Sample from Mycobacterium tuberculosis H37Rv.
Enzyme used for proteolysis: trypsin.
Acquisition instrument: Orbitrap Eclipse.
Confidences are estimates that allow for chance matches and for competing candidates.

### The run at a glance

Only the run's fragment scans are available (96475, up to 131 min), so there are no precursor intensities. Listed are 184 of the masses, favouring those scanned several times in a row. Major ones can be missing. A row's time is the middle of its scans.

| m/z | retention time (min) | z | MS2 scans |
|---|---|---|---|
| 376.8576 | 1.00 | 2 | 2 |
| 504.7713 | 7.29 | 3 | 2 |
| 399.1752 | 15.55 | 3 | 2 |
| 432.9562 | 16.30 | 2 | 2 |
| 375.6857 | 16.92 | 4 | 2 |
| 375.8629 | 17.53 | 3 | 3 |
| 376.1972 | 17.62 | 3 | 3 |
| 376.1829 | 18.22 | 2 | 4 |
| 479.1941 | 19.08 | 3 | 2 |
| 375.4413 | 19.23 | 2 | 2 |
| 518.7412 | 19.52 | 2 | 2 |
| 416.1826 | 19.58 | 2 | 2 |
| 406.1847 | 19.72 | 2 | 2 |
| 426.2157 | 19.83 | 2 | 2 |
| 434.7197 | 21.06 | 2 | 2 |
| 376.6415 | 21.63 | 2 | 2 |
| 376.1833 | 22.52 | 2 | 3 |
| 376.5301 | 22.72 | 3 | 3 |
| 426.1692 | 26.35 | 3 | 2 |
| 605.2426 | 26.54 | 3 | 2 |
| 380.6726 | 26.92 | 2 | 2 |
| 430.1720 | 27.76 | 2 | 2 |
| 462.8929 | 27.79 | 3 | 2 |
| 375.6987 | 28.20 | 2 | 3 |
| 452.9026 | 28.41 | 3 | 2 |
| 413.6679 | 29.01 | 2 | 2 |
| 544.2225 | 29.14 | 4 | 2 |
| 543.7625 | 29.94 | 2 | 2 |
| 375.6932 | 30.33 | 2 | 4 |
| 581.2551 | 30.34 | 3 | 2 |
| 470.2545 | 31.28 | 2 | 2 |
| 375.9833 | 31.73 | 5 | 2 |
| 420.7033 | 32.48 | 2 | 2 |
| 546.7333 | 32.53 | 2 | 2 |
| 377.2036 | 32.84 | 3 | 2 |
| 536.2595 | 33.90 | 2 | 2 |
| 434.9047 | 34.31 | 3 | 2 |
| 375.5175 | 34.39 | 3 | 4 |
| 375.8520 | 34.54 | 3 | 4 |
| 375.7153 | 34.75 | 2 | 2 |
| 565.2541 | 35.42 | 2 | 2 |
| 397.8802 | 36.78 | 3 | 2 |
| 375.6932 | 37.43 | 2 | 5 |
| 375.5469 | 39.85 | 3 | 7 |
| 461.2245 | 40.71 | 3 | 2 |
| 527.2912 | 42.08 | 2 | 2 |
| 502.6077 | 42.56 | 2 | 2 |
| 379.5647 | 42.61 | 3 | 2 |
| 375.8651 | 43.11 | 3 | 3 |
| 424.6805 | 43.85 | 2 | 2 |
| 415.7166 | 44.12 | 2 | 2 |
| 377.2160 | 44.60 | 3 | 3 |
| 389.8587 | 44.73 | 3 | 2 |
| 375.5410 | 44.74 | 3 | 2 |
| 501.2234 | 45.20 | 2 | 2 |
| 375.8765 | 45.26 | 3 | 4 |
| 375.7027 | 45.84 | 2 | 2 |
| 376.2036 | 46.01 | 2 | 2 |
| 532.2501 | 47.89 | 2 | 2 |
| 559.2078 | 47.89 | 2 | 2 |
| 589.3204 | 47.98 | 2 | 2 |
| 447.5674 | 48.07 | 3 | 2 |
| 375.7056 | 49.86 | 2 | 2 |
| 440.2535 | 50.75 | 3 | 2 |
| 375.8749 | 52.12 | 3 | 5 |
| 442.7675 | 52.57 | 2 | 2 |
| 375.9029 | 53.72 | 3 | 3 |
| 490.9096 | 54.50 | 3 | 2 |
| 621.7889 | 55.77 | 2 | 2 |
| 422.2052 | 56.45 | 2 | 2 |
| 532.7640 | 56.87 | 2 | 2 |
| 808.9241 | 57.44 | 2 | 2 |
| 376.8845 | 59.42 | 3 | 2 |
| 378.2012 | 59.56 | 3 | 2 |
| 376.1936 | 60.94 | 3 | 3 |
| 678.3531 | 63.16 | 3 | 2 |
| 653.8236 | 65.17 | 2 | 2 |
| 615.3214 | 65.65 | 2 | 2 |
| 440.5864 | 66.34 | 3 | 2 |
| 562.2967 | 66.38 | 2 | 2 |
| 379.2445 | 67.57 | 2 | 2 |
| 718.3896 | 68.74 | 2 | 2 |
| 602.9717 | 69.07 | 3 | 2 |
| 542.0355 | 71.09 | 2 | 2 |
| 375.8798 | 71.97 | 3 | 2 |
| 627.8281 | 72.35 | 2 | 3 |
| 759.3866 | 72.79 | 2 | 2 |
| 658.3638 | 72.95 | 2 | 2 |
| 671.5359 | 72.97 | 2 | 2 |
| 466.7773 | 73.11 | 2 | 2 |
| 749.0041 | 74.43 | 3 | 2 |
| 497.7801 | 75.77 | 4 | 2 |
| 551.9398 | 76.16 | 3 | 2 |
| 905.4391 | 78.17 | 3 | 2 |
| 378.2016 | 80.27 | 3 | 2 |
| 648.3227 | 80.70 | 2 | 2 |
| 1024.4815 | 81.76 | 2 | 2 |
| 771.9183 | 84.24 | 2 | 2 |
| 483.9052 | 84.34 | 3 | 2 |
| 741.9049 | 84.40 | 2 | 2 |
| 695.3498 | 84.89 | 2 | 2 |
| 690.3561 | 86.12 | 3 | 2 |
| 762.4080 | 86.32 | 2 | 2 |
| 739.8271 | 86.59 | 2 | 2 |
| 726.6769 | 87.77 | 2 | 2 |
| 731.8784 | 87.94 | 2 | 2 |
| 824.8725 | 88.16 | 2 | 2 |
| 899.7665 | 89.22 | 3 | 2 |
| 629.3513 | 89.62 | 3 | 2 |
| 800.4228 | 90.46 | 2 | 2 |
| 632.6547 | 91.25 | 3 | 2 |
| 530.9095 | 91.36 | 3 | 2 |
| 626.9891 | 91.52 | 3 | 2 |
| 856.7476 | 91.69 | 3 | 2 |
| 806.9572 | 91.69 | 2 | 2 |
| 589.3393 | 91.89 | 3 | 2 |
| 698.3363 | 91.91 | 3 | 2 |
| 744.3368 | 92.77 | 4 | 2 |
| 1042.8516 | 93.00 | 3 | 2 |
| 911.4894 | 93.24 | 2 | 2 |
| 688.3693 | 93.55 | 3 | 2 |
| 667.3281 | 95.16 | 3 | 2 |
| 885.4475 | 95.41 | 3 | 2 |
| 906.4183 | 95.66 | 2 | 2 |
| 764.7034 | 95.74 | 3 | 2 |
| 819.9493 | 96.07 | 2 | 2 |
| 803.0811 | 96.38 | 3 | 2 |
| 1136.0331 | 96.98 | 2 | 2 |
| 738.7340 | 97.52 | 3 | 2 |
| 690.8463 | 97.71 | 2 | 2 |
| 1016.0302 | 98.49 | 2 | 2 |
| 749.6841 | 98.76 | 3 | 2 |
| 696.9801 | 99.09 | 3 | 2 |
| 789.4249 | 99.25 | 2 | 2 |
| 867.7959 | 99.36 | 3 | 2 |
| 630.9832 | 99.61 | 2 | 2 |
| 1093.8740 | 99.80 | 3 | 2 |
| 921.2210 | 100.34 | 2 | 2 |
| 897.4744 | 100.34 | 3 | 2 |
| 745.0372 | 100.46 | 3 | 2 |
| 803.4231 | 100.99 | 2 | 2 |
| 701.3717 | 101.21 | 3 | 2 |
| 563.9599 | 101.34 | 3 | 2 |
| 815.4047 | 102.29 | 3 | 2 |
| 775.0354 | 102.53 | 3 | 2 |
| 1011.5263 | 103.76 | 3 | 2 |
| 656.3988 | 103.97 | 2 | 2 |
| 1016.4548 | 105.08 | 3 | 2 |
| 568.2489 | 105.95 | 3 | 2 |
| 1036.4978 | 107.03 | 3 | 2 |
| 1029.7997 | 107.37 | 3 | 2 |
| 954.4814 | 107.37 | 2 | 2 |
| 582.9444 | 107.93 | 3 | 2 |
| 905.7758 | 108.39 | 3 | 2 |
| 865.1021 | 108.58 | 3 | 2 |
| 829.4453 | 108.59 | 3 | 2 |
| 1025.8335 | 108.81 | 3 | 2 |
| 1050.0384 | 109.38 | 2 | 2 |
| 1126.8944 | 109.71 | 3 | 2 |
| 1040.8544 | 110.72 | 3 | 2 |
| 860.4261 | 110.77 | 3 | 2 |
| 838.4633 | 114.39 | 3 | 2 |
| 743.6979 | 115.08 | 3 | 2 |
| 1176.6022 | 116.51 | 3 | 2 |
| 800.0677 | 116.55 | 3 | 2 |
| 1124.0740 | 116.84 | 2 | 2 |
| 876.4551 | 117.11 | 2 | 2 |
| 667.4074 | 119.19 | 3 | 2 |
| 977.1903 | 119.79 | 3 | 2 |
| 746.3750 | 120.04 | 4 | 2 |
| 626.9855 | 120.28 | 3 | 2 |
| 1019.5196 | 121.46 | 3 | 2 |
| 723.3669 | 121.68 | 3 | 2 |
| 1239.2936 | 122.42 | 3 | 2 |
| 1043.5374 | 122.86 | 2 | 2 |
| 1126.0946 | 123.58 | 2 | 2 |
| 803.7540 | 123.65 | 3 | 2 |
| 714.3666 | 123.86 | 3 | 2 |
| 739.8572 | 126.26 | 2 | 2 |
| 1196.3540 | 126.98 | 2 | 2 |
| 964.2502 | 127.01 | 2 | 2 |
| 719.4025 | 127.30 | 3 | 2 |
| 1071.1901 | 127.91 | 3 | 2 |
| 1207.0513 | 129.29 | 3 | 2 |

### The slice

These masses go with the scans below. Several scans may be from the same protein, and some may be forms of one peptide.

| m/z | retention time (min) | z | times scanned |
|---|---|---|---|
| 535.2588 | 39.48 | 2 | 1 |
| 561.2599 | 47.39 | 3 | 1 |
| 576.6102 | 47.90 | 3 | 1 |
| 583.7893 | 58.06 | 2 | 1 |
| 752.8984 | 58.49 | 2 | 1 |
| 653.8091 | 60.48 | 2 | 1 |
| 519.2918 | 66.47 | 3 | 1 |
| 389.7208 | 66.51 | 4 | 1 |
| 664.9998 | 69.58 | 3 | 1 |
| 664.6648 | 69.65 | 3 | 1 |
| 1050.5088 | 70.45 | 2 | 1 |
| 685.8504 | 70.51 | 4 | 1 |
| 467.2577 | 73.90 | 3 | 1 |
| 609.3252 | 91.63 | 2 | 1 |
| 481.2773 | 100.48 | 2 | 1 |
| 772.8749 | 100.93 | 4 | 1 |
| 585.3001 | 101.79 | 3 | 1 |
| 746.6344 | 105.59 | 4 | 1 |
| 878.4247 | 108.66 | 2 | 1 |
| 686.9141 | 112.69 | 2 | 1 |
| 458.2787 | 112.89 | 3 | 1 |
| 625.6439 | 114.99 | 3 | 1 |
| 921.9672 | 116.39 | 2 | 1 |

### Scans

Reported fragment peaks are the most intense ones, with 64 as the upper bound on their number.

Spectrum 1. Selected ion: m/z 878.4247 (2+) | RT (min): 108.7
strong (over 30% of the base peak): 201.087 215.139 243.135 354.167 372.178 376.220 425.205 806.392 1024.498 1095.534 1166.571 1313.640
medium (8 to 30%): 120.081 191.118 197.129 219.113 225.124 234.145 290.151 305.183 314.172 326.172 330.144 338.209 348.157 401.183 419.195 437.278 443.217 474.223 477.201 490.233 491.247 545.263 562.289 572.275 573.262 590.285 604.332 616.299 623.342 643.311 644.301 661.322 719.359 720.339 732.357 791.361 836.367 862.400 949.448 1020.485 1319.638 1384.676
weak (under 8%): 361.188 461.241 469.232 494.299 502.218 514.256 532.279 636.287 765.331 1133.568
Proposed sequence: ELEAFAAFASDLDAASK, high, 99%
Peaks accounted for:
ion	m/z
imm(F)	120.081
AF-CO internal	191.118
EA internal	201.087
a2	215.139
AF internal	219.113
b2-H2O	225.124
y2	234.145
b2	243.135
AFA internal	290.151
y3	305.183
LEA internal	314.172
EAF-H2O internal	330.144
EAF internal	348.157
b3-H2O	354.167
AFAA internal	361.188
b3	372.178
y4	376.220
EAFA internal	419.195
b4-H2O	425.205
b4	443.217
LEAF internal	461.241
y5-NH3	474.223
y5	491.247
a5	562.289
b5-H2O	572.275
b5	590.285
y6	604.332
b6-H2O	643.311
b6	661.322
y7	719.359
b7	732.357
y8	806.392
y10	1024.498
y11	1095.534
y12	1166.571
y13	1313.640
y14	1384.676

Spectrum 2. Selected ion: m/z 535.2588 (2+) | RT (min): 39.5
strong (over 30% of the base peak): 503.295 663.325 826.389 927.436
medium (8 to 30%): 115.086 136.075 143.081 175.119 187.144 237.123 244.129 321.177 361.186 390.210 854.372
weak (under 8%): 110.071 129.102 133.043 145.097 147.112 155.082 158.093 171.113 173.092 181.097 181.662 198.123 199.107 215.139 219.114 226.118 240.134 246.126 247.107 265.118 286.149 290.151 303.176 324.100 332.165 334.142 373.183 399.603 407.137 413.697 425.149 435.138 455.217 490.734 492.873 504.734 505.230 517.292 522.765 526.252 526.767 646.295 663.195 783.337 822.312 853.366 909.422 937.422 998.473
Proposed sequence: AATYC(cam)LSQR, high, 99%
Peaks accounted for:
ion	m/z
a2	115.086
imm(C(cam))	133.043
imm(Y)	136.075
b2	143.081
AT-CO internal	145.097
AT-H2O internal	155.082
y1-NH3	158.093
AT internal	173.092
y1	175.119
b3-H2O	226.118
TY-CO internal	237.123
b3	244.129
TY-H2O internal	247.107
TY internal	265.118
y2-NH3	286.149
y2	303.176
YC(cam) internal	324.100
y5^2	332.165
y3-NH3	373.183
y3	390.210
TYC(cam)-H2O internal	407.137
y6^2	413.697
TYC(cam) internal	425.149
y7-H2O^2	455.217
y8-H2O^2	490.734
y4	503.295
prec-H2O^2	526.252
y5-NH3	646.295
y5	663.325
y6	826.389
y7-H2O	909.422
y7	927.436
y8	998.473

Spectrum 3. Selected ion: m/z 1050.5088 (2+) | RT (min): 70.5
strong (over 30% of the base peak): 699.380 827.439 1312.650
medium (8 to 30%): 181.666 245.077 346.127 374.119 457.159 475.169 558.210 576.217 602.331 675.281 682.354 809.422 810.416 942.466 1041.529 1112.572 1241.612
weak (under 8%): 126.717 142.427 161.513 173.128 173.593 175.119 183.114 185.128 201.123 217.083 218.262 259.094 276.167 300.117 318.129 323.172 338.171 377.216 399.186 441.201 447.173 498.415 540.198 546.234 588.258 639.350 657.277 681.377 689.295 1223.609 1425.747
Proposed sequence: VTTDEEIAEAVDQPPQTTR, high, 99%
Peaks accounted for:
ion	m/z
a2	173.128
y1	175.119
b2-H2O	183.114
IA internal	185.128
b2	201.123
TD internal	217.083
DE internal	245.077
EE internal	259.094
y2	276.167
TTD-H2O internal	300.117
TTD internal	318.129
QPP internal	323.172
TDE internal	346.127
DEE internal	374.119
y3	377.216
b4-H2O	399.186
TTDE internal	447.173
TDEE internal	475.169
b5	546.234
y5	602.331
b6-H2O	657.277
b6	675.281
y6-H2O	681.377
y6-NH3	682.354
y6	699.380
y7-H2O	809.422
y7-NH3	810.416
y7	827.439
y8	942.466
y9	1041.529
y10	1112.572
y11-H2O	1223.609
y11	1241.612
y12	1312.650
y13	1425.747

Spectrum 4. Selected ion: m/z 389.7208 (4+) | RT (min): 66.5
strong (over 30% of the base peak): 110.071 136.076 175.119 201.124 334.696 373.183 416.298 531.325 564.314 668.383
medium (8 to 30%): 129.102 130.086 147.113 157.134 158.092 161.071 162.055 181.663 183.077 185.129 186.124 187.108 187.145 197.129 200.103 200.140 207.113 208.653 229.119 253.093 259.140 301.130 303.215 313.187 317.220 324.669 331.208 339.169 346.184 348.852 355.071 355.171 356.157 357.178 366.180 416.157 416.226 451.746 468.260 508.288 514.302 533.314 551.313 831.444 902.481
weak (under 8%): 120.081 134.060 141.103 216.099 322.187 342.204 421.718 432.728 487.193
Proposed sequence: IAQLDLAYHDIKR, high, 99%
Peaks accounted for:
ion	m/z
imm(H)	110.071
imm(Y)	136.076
a2	157.134
y1-NH3	158.092
y1	175.119
b2	185.129
AQ internal	200.103
y3-NH3^2	200.140
LD-CO internal	201.124
y3^2	208.653
LD internal	229.119
HD internal	253.093
YH internal	301.130
y2	303.215
b3	313.187
y5^2	334.696
LDL internal	342.204
QLD internal	357.178
HDI internal	366.180
YHD internal	416.157
y6^2	416.226
y3	416.298
y7^2	451.746
AYHD internal	487.193
y8^2	508.288
y4-NH3	514.302
y4	531.325
y5	668.383
y6	831.444
y7	902.481

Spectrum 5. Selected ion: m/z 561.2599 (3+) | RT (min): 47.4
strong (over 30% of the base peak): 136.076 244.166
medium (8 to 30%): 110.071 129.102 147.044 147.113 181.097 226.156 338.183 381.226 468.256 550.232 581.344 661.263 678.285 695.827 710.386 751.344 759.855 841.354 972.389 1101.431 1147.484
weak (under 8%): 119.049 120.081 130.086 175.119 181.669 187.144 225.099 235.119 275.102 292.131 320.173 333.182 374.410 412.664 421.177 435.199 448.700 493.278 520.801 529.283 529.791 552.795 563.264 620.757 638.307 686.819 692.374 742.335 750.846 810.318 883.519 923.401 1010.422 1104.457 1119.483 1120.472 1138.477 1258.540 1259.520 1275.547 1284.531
Proposed sequence: YQDRYDMELSHPK, high, 98%
Peaks accounted for:
ion	m/z
imm(H)	110.071
y1-H2O	129.102
y1-NH3	130.086
imm(Y)	136.076
y1	147.113
SH internal	225.099
y2-H2O	226.156
HP internal	235.119
y2	244.166
b2-NH3	275.102
b2	292.131
RY internal	320.173
LSH internal	338.183
y3	381.226
b6-NH3^2	412.664
b6^2	421.177
DRY internal	435.199
y4	468.256
b4	563.264
y5	581.344
y10^2	638.307
y11-H2O^2	686.819
y6-H2O	692.374
y11^2	695.827
y6	710.386
y12-H2O^2	750.846
y12-NH3^2	751.344
y12^2	759.855
b6	841.354
b7	972.389
b8	1101.431
b10-NH3	1284.531

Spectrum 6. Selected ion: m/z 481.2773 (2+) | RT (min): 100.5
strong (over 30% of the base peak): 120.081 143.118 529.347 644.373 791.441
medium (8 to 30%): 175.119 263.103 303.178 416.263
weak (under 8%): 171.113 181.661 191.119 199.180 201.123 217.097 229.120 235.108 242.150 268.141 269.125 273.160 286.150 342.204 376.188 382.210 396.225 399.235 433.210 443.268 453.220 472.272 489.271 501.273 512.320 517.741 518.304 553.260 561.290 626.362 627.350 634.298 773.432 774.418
Proposed sequence: GIFDLLQR, high, 99%
Peaks accounted for:
ion	m/z
imm(F)	120.081
a2	143.118
b2	171.113
y1	175.119
DL-CO internal	201.123
DL internal	229.120
FD-CO internal	235.108
LQ internal	242.150
FD internal	263.103
y2-NH3	286.150
y2	303.178
DLL internal	342.204
IFD internal	376.188
y6^2	396.225
y3-NH3	399.235
y3	416.263
b4	433.210
prec-H2O^2	472.272
IFDL internal	489.271
y4-NH3	512.320
y4	529.347
y5-H2O	626.362
y5-NH3	627.350
y5	644.373
y6-H2O	773.432
y6-NH3	774.418
y6	791.441

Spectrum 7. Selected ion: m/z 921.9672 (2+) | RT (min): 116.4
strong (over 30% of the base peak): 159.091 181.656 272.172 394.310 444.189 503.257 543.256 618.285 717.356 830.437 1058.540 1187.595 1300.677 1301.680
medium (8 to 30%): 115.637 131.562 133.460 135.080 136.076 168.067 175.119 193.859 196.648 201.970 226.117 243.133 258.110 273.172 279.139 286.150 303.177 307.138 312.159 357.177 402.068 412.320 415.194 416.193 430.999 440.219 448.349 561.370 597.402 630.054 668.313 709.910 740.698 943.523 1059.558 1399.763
Proposed sequence: AGEWVLEDLLVDAEQR, high, 99%
Peaks accounted for:
ion	m/z
imm(W)	159.091
y1	175.119
LE internal	243.133
b3	258.110
y2-NH3	286.150
y2	303.177
y3-NH3	415.194
a4	416.193
b4	444.189
y4	503.257
b5	543.256
y5	618.285
y6	717.356
y7	830.437
y8	943.523
y9	1058.540
y10	1187.595
y11	1300.677
y11 iso1	1301.680

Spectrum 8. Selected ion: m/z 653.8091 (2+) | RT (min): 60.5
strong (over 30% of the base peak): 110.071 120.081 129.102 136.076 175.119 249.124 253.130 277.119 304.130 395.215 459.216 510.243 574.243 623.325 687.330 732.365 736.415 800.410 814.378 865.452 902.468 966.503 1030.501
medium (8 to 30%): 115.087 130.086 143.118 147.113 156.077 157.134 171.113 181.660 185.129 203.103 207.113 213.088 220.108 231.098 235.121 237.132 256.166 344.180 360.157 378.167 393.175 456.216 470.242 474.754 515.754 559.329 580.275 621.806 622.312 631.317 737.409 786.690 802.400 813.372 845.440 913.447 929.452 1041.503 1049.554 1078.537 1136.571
Proposed sequence: FETELLDHM(ox)R, high, 99%
Peaks accounted for:
ion	m/z
imm(H)	110.071
imm(F)	120.081
y1	175.119
a2	249.124
b2	277.119
TEL internal	344.180
b3-H2O	360.157
b3	378.167
y3-CH4SO	395.215
y3	459.216
y4-CH4SO	510.243
y8^2	515.754
y4	574.243
y9^2	580.275
y5-CH4SO	623.325
y5	687.330
y6-CH4SO	736.415
y6	800.410
y7-CH4SO	865.452
y7	929.452
y8-CH4SO	966.503
y8	1030.501

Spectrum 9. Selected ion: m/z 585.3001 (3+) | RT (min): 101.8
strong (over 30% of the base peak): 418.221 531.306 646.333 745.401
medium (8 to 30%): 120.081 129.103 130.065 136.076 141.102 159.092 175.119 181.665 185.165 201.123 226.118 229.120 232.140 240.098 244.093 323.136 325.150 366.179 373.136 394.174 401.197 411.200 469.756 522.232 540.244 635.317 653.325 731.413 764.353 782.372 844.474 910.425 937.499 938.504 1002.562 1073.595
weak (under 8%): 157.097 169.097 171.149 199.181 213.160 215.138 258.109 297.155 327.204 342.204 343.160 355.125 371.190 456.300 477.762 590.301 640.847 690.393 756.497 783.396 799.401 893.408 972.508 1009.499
Proposed sequence: EPNAQIEQVVDLWGR, high, 99%
Peaks accounted for:
ion	m/z
imm(W)	159.092
y1	175.119
DL-CO internal	201.123
DL internal	229.120
y2	232.140
EQ-H2O internal	240.098
EQ internal	258.109
b3-H2O	323.136
QVV internal	327.204
QIE internal	371.190
b4-H2O	394.174
y3-NH3	401.197
PNAQ internal	411.200
y3	418.221
y8-H2O^2	477.762
b5-H2O	522.232
y4	531.306
b5	540.244
b6-H2O	635.317
y5	646.333
b6	653.325
y6	745.401
b7-H2O	764.353
b7	782.372
y7	844.474
b8-NH3	893.408
b8	910.425
b9	1009.499

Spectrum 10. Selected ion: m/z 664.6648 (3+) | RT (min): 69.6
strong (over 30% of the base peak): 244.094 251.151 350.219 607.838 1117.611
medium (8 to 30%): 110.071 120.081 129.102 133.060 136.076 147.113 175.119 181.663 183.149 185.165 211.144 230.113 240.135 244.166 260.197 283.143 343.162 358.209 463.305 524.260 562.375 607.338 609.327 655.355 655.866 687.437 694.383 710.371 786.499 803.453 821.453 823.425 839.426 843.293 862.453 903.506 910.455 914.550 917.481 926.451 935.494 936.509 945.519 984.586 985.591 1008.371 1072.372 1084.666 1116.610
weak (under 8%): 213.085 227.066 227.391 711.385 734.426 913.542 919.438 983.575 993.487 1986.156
Proposed sequence: LHVIVGDSNMSETTTM(ox)LK, fairly high, 90%; LHVIVGDSNM(ox)SETTTMLK, very low, 5%
Fragments explained for the first candidate:
ion	m/z
imm(H)	110.071
y1-H2O	129.102
y1	147.113
b2	251.151
y2	260.197
b3	350.219
b4	463.305
b5	562.375
y5	609.327
y6	710.371
b7	734.426
b8-H2O	803.453
b8	821.453
y7	839.426
y8-CH4SO	862.453
b9-H2O	917.481
y8	926.451
b9	935.494
y9-CH4SO	993.487

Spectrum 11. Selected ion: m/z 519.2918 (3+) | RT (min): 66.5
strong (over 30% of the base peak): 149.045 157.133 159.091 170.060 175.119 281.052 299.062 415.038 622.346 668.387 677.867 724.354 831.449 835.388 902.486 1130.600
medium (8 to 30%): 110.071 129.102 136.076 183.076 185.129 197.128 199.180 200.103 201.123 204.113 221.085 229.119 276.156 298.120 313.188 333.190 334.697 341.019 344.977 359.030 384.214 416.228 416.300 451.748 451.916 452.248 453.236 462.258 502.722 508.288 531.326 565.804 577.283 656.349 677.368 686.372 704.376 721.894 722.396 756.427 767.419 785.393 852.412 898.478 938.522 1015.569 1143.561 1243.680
Same neutral mass as scan 4, in a different charge state and at about the same time. Shared peaks include scan 4's y4, y5, y5^2, y6, y6^2, y7, y7^2 and y8^2.
Proposed sequence: IAQLDLAYHDIKR, high, 99%
Peaks accounted for:
ion	m/z
imm(H)	110.071
imm(Y)	136.076
a2	157.133
y1	175.119
b2	185.129
AQ internal	200.103
LD-CO internal	201.123
LD internal	229.119
b3	313.188
y5^2	334.697
y6^2	416.228
y3	416.300
y7^2	451.748
y8^2	508.288
y4	531.326
y9^2	565.804
y10^2	622.346
y5	668.387
y11-H2O^2	677.368
y11-NH3^2	677.867
y11^2	686.372
y12^2	721.894
y12^2 iso1	722.396
y6	831.449
y7	902.486
y8	1015.569
y9	1130.600
y10	1243.680
Likely co-fragmented peptide: WQFDSVEK, 2+, precursor 519.75. Ions: y2 276.156, y4 462.258, y5 577.283, y6 724.354, y7 852.412

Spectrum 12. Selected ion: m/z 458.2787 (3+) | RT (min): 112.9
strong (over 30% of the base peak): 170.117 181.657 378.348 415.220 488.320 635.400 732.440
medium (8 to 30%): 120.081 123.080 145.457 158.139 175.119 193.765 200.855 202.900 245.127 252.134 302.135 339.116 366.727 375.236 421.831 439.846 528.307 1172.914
Proposed sequence: ISDVLLPFLVTR, high, 99%
Peaks accounted for:
ion	m/z
imm(F)	120.081
y1	175.119
PF internal	245.127
SDV internal	302.135
y6^2	366.727
y3	375.236
b4	415.220
y4	488.320
b5	528.307
y6	732.440

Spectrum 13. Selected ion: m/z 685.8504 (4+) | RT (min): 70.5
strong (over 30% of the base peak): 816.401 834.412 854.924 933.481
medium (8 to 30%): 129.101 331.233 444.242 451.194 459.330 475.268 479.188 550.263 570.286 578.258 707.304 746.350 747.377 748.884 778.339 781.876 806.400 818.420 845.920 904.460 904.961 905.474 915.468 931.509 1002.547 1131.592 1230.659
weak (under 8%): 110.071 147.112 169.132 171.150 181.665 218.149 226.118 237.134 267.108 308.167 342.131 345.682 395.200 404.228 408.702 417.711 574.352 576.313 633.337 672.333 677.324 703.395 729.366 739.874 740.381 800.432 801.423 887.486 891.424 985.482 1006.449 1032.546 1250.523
Proposed sequence: KGFAATGGGSVVPDEHVEALDEDKLAK, high, 99%
Peaks accounted for:
ion	m/z
imm(H)	110.071
y1-H2O	129.101
y1	147.112
y2	218.149
HV internal	237.134
EH internal	267.108
b7-H2O^2	308.167
y3	331.233
PDE internal	342.131
b8^2	345.682
b4	404.228
b10-H2O^2	408.702
b10^2	417.711
y4	459.330
b5	475.268
PDEH internal	479.188
y15^3	570.286
y5	574.352
b6	576.313
PDEHV internal	578.258
b7	633.337
y6	703.395
PDEHVE internal	707.304
b9-H2O	729.366
y13-H2O^2	739.874
y13-NH3^2	740.381
b9	747.377
y13^2	748.884
y14^2	806.400
b10-H2O	816.401
y7	818.420
b10	834.412
y15-H2O^2	845.920
y15^2	854.924
y16^2	904.460
y16^2 iso1	904.961
b11-H2O	915.468
y8	931.509
b11	933.481
y9	1002.547
b12	1032.546
y10	1131.592
y11	1230.659

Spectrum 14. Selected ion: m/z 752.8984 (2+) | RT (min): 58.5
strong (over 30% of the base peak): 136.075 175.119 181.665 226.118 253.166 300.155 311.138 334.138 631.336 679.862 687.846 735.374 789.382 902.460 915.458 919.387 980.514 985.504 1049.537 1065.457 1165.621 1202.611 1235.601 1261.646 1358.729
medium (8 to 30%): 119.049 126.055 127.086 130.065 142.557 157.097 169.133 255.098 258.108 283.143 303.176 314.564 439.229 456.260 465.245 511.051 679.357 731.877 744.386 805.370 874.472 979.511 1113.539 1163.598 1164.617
Proposed sequence: LRGEFISAAQEAGR, high, 99%
Peaks accounted for:
ion	m/z
y1	175.119
b2-NH3	253.166
EAG internal	258.108
y3	303.176
GEF internal	334.138
b4-NH3	439.229
b4	456.260
y13-NH3^2	687.846
prec-NH3^2	744.386
y8	789.382
b8	874.472
y9	902.460
y10	1049.537
b11	1202.611
y12	1235.601

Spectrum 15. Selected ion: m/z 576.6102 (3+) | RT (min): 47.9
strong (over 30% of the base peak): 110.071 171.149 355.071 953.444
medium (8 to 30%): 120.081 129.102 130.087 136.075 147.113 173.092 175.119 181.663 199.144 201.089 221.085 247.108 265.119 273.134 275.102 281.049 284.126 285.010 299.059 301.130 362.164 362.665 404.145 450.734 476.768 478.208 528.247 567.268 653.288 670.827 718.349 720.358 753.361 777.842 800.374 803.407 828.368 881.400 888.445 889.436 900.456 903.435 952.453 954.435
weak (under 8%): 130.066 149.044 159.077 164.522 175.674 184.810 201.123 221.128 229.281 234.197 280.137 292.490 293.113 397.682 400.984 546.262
Proposed sequence: not identified

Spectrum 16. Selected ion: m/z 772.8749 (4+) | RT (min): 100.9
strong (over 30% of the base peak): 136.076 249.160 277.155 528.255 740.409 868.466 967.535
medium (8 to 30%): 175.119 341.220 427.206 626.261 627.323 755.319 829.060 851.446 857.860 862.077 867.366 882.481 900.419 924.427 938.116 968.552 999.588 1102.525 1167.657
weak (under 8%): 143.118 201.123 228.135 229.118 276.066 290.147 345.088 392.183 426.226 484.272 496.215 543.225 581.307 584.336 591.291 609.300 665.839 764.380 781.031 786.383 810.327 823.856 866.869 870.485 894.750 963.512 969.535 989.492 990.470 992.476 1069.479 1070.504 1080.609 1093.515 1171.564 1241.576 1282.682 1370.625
Proposed sequence: LYLDVGSHPEYATAEC(cam)DSLVQLVTHDR, high, 99%
Peaks accounted for:
ion	m/z
imm(Y)	136.076
y1	175.119
SL internal	201.123
VQ internal	228.135
LD internal	229.118
a2	249.160
C(cam)D internal	276.066
b2	277.155
y2	290.147
LVQ internal	341.220
YLD internal	392.183
y7-NH3^2	426.226
y3	427.206
y8^2	484.272
y4	528.255
y10^2	584.336
y5	627.323
y6	740.409
y20^3	781.031
y13^2	786.383
y22^3	829.060
y7-NH3	851.446
y23^3	862.077
y7	868.466
y24^3	900.419
y25^3	938.116
y8	967.535
y26^3	992.476
y9	1080.609
y19^2	1102.525
y10	1167.657
y11	1282.682

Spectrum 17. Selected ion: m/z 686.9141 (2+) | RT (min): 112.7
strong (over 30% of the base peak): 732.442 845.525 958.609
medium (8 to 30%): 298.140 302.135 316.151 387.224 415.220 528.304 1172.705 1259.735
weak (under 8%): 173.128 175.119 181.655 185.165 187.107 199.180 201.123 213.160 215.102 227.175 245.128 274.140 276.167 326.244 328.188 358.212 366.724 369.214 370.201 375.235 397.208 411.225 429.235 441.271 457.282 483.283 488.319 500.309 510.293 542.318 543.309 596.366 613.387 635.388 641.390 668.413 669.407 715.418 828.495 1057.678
The same neutral mass as scan 12, at another charge and at about the same time. Shared peaks include scan 12's b4, b5, y1, y3, y4, y6 and y6^2.
Proposed sequence: ISDVLLPFLVTR, high, 99%
Peaks accounted for:
ion	m/z
a2	173.128
y1	175.119
VL-CO internal	185.165
DV-CO internal	187.107
LL-CO internal	199.180
b2	201.123
VL internal	213.160
DV internal	215.102
LL internal	227.175
PF internal	245.128
y2	276.167
b3-H2O	298.140
SDV internal	302.135
b3	316.151
VLL internal	326.244
DVL internal	328.188
y3-NH3	358.212
y6^2	366.724
y3	375.235
a4	387.224
b4-H2O	397.208
b4	415.220
DVLL internal	441.271
PFLV internal	457.282
y4	488.319
a5	500.309
b5-H2O	510.293
b5	528.304
y5	635.388
b6	641.390
y6-NH3	715.418
y6	732.442
y7-NH3	828.495
y7	845.525
y8	958.609
y9	1057.678
y10	1172.705
y11	1259.735

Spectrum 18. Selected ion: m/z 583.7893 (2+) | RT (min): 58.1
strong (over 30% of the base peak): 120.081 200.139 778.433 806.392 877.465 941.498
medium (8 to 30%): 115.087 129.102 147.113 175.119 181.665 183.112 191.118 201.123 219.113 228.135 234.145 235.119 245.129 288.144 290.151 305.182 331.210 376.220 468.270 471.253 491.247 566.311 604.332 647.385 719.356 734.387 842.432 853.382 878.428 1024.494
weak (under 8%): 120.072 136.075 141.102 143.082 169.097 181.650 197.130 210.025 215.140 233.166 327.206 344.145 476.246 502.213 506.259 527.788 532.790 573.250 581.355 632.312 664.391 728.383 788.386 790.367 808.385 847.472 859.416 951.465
Against scan 1, the neutral mass is about 589.27 Da lighter. Recurring here: that scan's y2, y3, y4, y5, y6, y7, y8 and y10. Moved by the same mass: scan 1's b7 to 143.082 (b2 here).
Proposed sequence: AAFASDLDAASK, high, 99%
Peaks accounted for:
ion	m/z
a2	115.087
imm(F)	120.081
y1-H2O	129.102
b2	143.082
y1	147.113
y2	234.145
b3	290.151
y3	305.182
DLD internal	344.145
y4	376.220
y5	491.247
y6	604.332
y7	719.356
y8-H2O	788.386
y8	806.392
y9-H2O	859.416
y10	1024.494

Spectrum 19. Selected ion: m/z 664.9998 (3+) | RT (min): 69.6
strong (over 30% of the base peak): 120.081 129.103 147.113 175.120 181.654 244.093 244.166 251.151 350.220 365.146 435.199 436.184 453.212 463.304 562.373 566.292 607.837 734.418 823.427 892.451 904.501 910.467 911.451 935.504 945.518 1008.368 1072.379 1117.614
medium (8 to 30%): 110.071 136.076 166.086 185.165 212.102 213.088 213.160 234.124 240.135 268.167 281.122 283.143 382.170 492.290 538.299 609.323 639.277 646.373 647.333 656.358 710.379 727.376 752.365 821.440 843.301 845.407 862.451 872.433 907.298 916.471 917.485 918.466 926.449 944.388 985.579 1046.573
Proposed sequence: LHVIVGDSNM(ox)SETTTMLK selected as M+1, low, 50%; LHVIVGDSNMSETTTM(ox)LK selected as M+1, low, 45%
Fragments explained for the first candidate:
ion	m/z
imm(H)	110.071
y1-H2O	129.103
y1	147.113
b2	251.151
b3	350.220
b4	463.304
y4	492.290
b5	562.373
b7	734.418
y7	823.427
y8-H2O	892.451
y8	910.467
b9-H2O	917.485
b9-NH3	918.466
b9	935.504

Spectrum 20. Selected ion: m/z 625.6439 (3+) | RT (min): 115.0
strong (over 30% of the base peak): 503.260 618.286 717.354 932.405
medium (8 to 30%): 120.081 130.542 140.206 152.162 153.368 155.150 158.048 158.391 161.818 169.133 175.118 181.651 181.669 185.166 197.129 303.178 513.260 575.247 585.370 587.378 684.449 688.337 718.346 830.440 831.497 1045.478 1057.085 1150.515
Against scan 7, this peptide measures about 31.99 Da heavier. Shared peaks include that scan's y1, y2, y4, y5, y6 and y7. Shifted by that mass: that scan's b5 to 575.247.
Proposed sequence: AGEW(diox)VLEDLLVDAEQR, fairly high, 85%
Peaks accounted for:
ion	m/z
y1	175.118
y2	303.178
y4	503.260
b5	575.247
y5	618.286
b6	688.337
y6	717.354
y7	830.440
b8	932.405
b9	1045.478

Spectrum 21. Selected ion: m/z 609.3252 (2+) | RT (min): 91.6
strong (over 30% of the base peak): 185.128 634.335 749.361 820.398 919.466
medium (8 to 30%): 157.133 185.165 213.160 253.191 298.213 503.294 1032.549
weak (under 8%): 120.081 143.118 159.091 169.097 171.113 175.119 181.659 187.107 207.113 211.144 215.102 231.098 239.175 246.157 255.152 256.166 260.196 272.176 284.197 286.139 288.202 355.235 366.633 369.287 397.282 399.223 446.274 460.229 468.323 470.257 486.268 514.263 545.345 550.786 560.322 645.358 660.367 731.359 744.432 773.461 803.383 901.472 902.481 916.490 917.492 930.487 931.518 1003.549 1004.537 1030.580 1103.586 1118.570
Proposed sequence: VDTEIDWVIK, fairly high, 90%
Peaks accounted for:
ion	m/z
imm(W)	159.091
a2	187.107
b2	215.102
y2	260.196
y4	545.345
y9-H2O^2	550.786
y5	660.367
y6	773.461
y7	902.481
y8	1003.549
y9	1118.570
Likely co-fragmented peptide: LAIVADMGSLAR, 2+, precursor 608.84. Ions: y1 175.119, b2 185.128, y2 246.157, b3 298.213, b4 397.282, y4 446.274, y5 503.294, y6 634.335, y7 749.361, y8 820.398, y9 919.466, y10 1032.549, y11 1103.586

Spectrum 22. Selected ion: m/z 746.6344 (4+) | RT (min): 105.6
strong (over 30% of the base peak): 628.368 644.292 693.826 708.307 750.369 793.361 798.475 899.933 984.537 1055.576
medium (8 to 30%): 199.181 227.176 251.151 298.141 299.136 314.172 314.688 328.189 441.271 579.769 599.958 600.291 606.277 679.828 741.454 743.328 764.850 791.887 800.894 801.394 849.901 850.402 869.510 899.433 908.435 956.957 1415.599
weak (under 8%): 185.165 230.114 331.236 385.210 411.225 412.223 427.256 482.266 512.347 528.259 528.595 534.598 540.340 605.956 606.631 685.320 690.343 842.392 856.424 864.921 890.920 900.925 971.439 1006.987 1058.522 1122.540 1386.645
Proposed sequence: IHNQGNHELDEVITQSLADAGLPAELAK, high, 99%
Peaks accounted for:
ion	m/z
TQ internal	230.114
b2	251.151
PAE internal	298.141
AEL internal	314.172
y6^2	314.688
y3	331.236
AELA internal	385.210
LPAE internal	411.225
PAELA internal	482.266
b10^2	579.769
b16^3	605.956
y6	628.368
b11^2	644.292
b12^2	693.826
y7	741.454
b13^2	750.369
b14-H2O^2	791.887
y8	798.475
b14^2	800.894
b14^2 iso1	801.394
b15^2	864.921
y9	869.510
b16-H2O^2	899.433
b16-H2O^2 iso1	899.933
b16^2	908.435
y10	984.537
y11	1055.576
b12	1386.645

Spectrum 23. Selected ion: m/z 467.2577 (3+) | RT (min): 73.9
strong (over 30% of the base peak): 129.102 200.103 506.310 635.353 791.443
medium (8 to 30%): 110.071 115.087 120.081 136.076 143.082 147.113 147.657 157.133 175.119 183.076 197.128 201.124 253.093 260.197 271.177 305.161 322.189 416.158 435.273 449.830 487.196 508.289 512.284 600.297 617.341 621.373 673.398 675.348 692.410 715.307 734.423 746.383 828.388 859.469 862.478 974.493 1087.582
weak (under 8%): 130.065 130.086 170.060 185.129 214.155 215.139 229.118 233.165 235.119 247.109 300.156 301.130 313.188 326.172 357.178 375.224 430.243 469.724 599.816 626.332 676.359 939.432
Against scan 11, this peptide measures about 156.10 Da lighter. Shared peaks include scan 11's b2 and b3. Moved by the same mass: scan 11's y3 to 260.197 (y2 here), y4 to 375.224 (y3 here), y5 to 512.284 (y4 here), y6 to 675.348 (y5 here), y7 to 746.383 (y6 here).
Proposed sequence: IAQLDLAYHDIK, high, 99%
Peaks accounted for:
ion	m/z
imm(H)	110.071
y1-H2O	129.102
y1-NH3	130.086
imm(Y)	136.076
y1	147.113
a2	157.133
b2	185.129
y2	260.197
DLA internal	300.156
b3	313.188
QLD internal	357.178
y3	375.224
YHD internal	416.158
y7^2	430.243
AYHD internal	487.196
y4	512.284
y10-NH3^2	599.816
y5	675.348
y6	746.383
y7	859.469
y8	974.493
y9	1087.582

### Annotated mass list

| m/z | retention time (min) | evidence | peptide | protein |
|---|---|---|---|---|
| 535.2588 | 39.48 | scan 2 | AATYC(cam)LSQR | pafA |
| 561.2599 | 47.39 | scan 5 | YQDRYDMELSHPK | pafA |
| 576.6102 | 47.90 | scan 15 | not assigned | - |
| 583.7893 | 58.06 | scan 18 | AAFASDLDAASK | atpA |
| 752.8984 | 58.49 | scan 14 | LRGEFISAAQEAGR | pafA |
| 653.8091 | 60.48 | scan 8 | FETELLDHM(ox)R | atpA |
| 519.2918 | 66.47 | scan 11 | IAQLDLAYHDIKR | pafA |
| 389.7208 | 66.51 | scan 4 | IAQLDLAYHDIKR | pafA |
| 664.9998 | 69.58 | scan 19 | LHVIVGDSNM(ox)SETTTMLK selected as M+1 (site uncertain) | pafA |
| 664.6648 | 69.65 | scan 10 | LHVIVGDSNMSETTTM(ox)LK (site uncertain) | pafA |
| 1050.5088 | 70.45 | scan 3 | VTTDEEIAEAVDQPPQTTR | pafA |
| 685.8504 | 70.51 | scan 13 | KGFAATGGGSVVPDEHVEALDEDKLAK | atpA |
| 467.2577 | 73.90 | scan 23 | IAQLDLAYHDIK | pafA |
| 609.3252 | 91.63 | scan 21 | VDTEIDWVIK | pafA |
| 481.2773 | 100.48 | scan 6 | GIFDLLQR | pafA |
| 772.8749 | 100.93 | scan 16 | LYLDVGSHPEYATAEC(cam)DSLVQLVTHDR | pafA |
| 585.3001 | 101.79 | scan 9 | EPNAQIEQVVDLWGR | pafA |
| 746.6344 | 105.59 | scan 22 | IHNQGNHELDEVITQSLADAGLPAELAK | Rv2466c |
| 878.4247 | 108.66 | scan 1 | ELEAFAAFASDLDAASK | atpA |
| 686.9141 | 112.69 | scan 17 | ISDVLLPFLVTR | pafA |
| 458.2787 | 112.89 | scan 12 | ISDVLLPFLVTR | pafA |
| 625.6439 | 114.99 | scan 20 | AGEW(diox)VLEDLLVDAEQR | pafA |
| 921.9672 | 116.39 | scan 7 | AGEWVLEDLLVDAEQR | pafA |

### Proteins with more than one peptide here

- Scans 1, 8, 13 and 18: 4 peptides of ATP synthase subunit alpha (atpA, P9WPU7). These scans cover residues 402-418, 467-476 and 509-535 of its 549 residues.
- Scans 2, 3, 4, 5, 6, 7, 9, 10, 11, 12, 14, 16, 17, 19, 20, 21 and 23: 13 peptides of Pup--protein ligase (pafA, P9WNU7). These scans cover residues 54-96, 137-148, 163-171, 206-223, 294-308, 321-330, 337-362, 365-372, 379-397 and 400-413 of its 452 residues.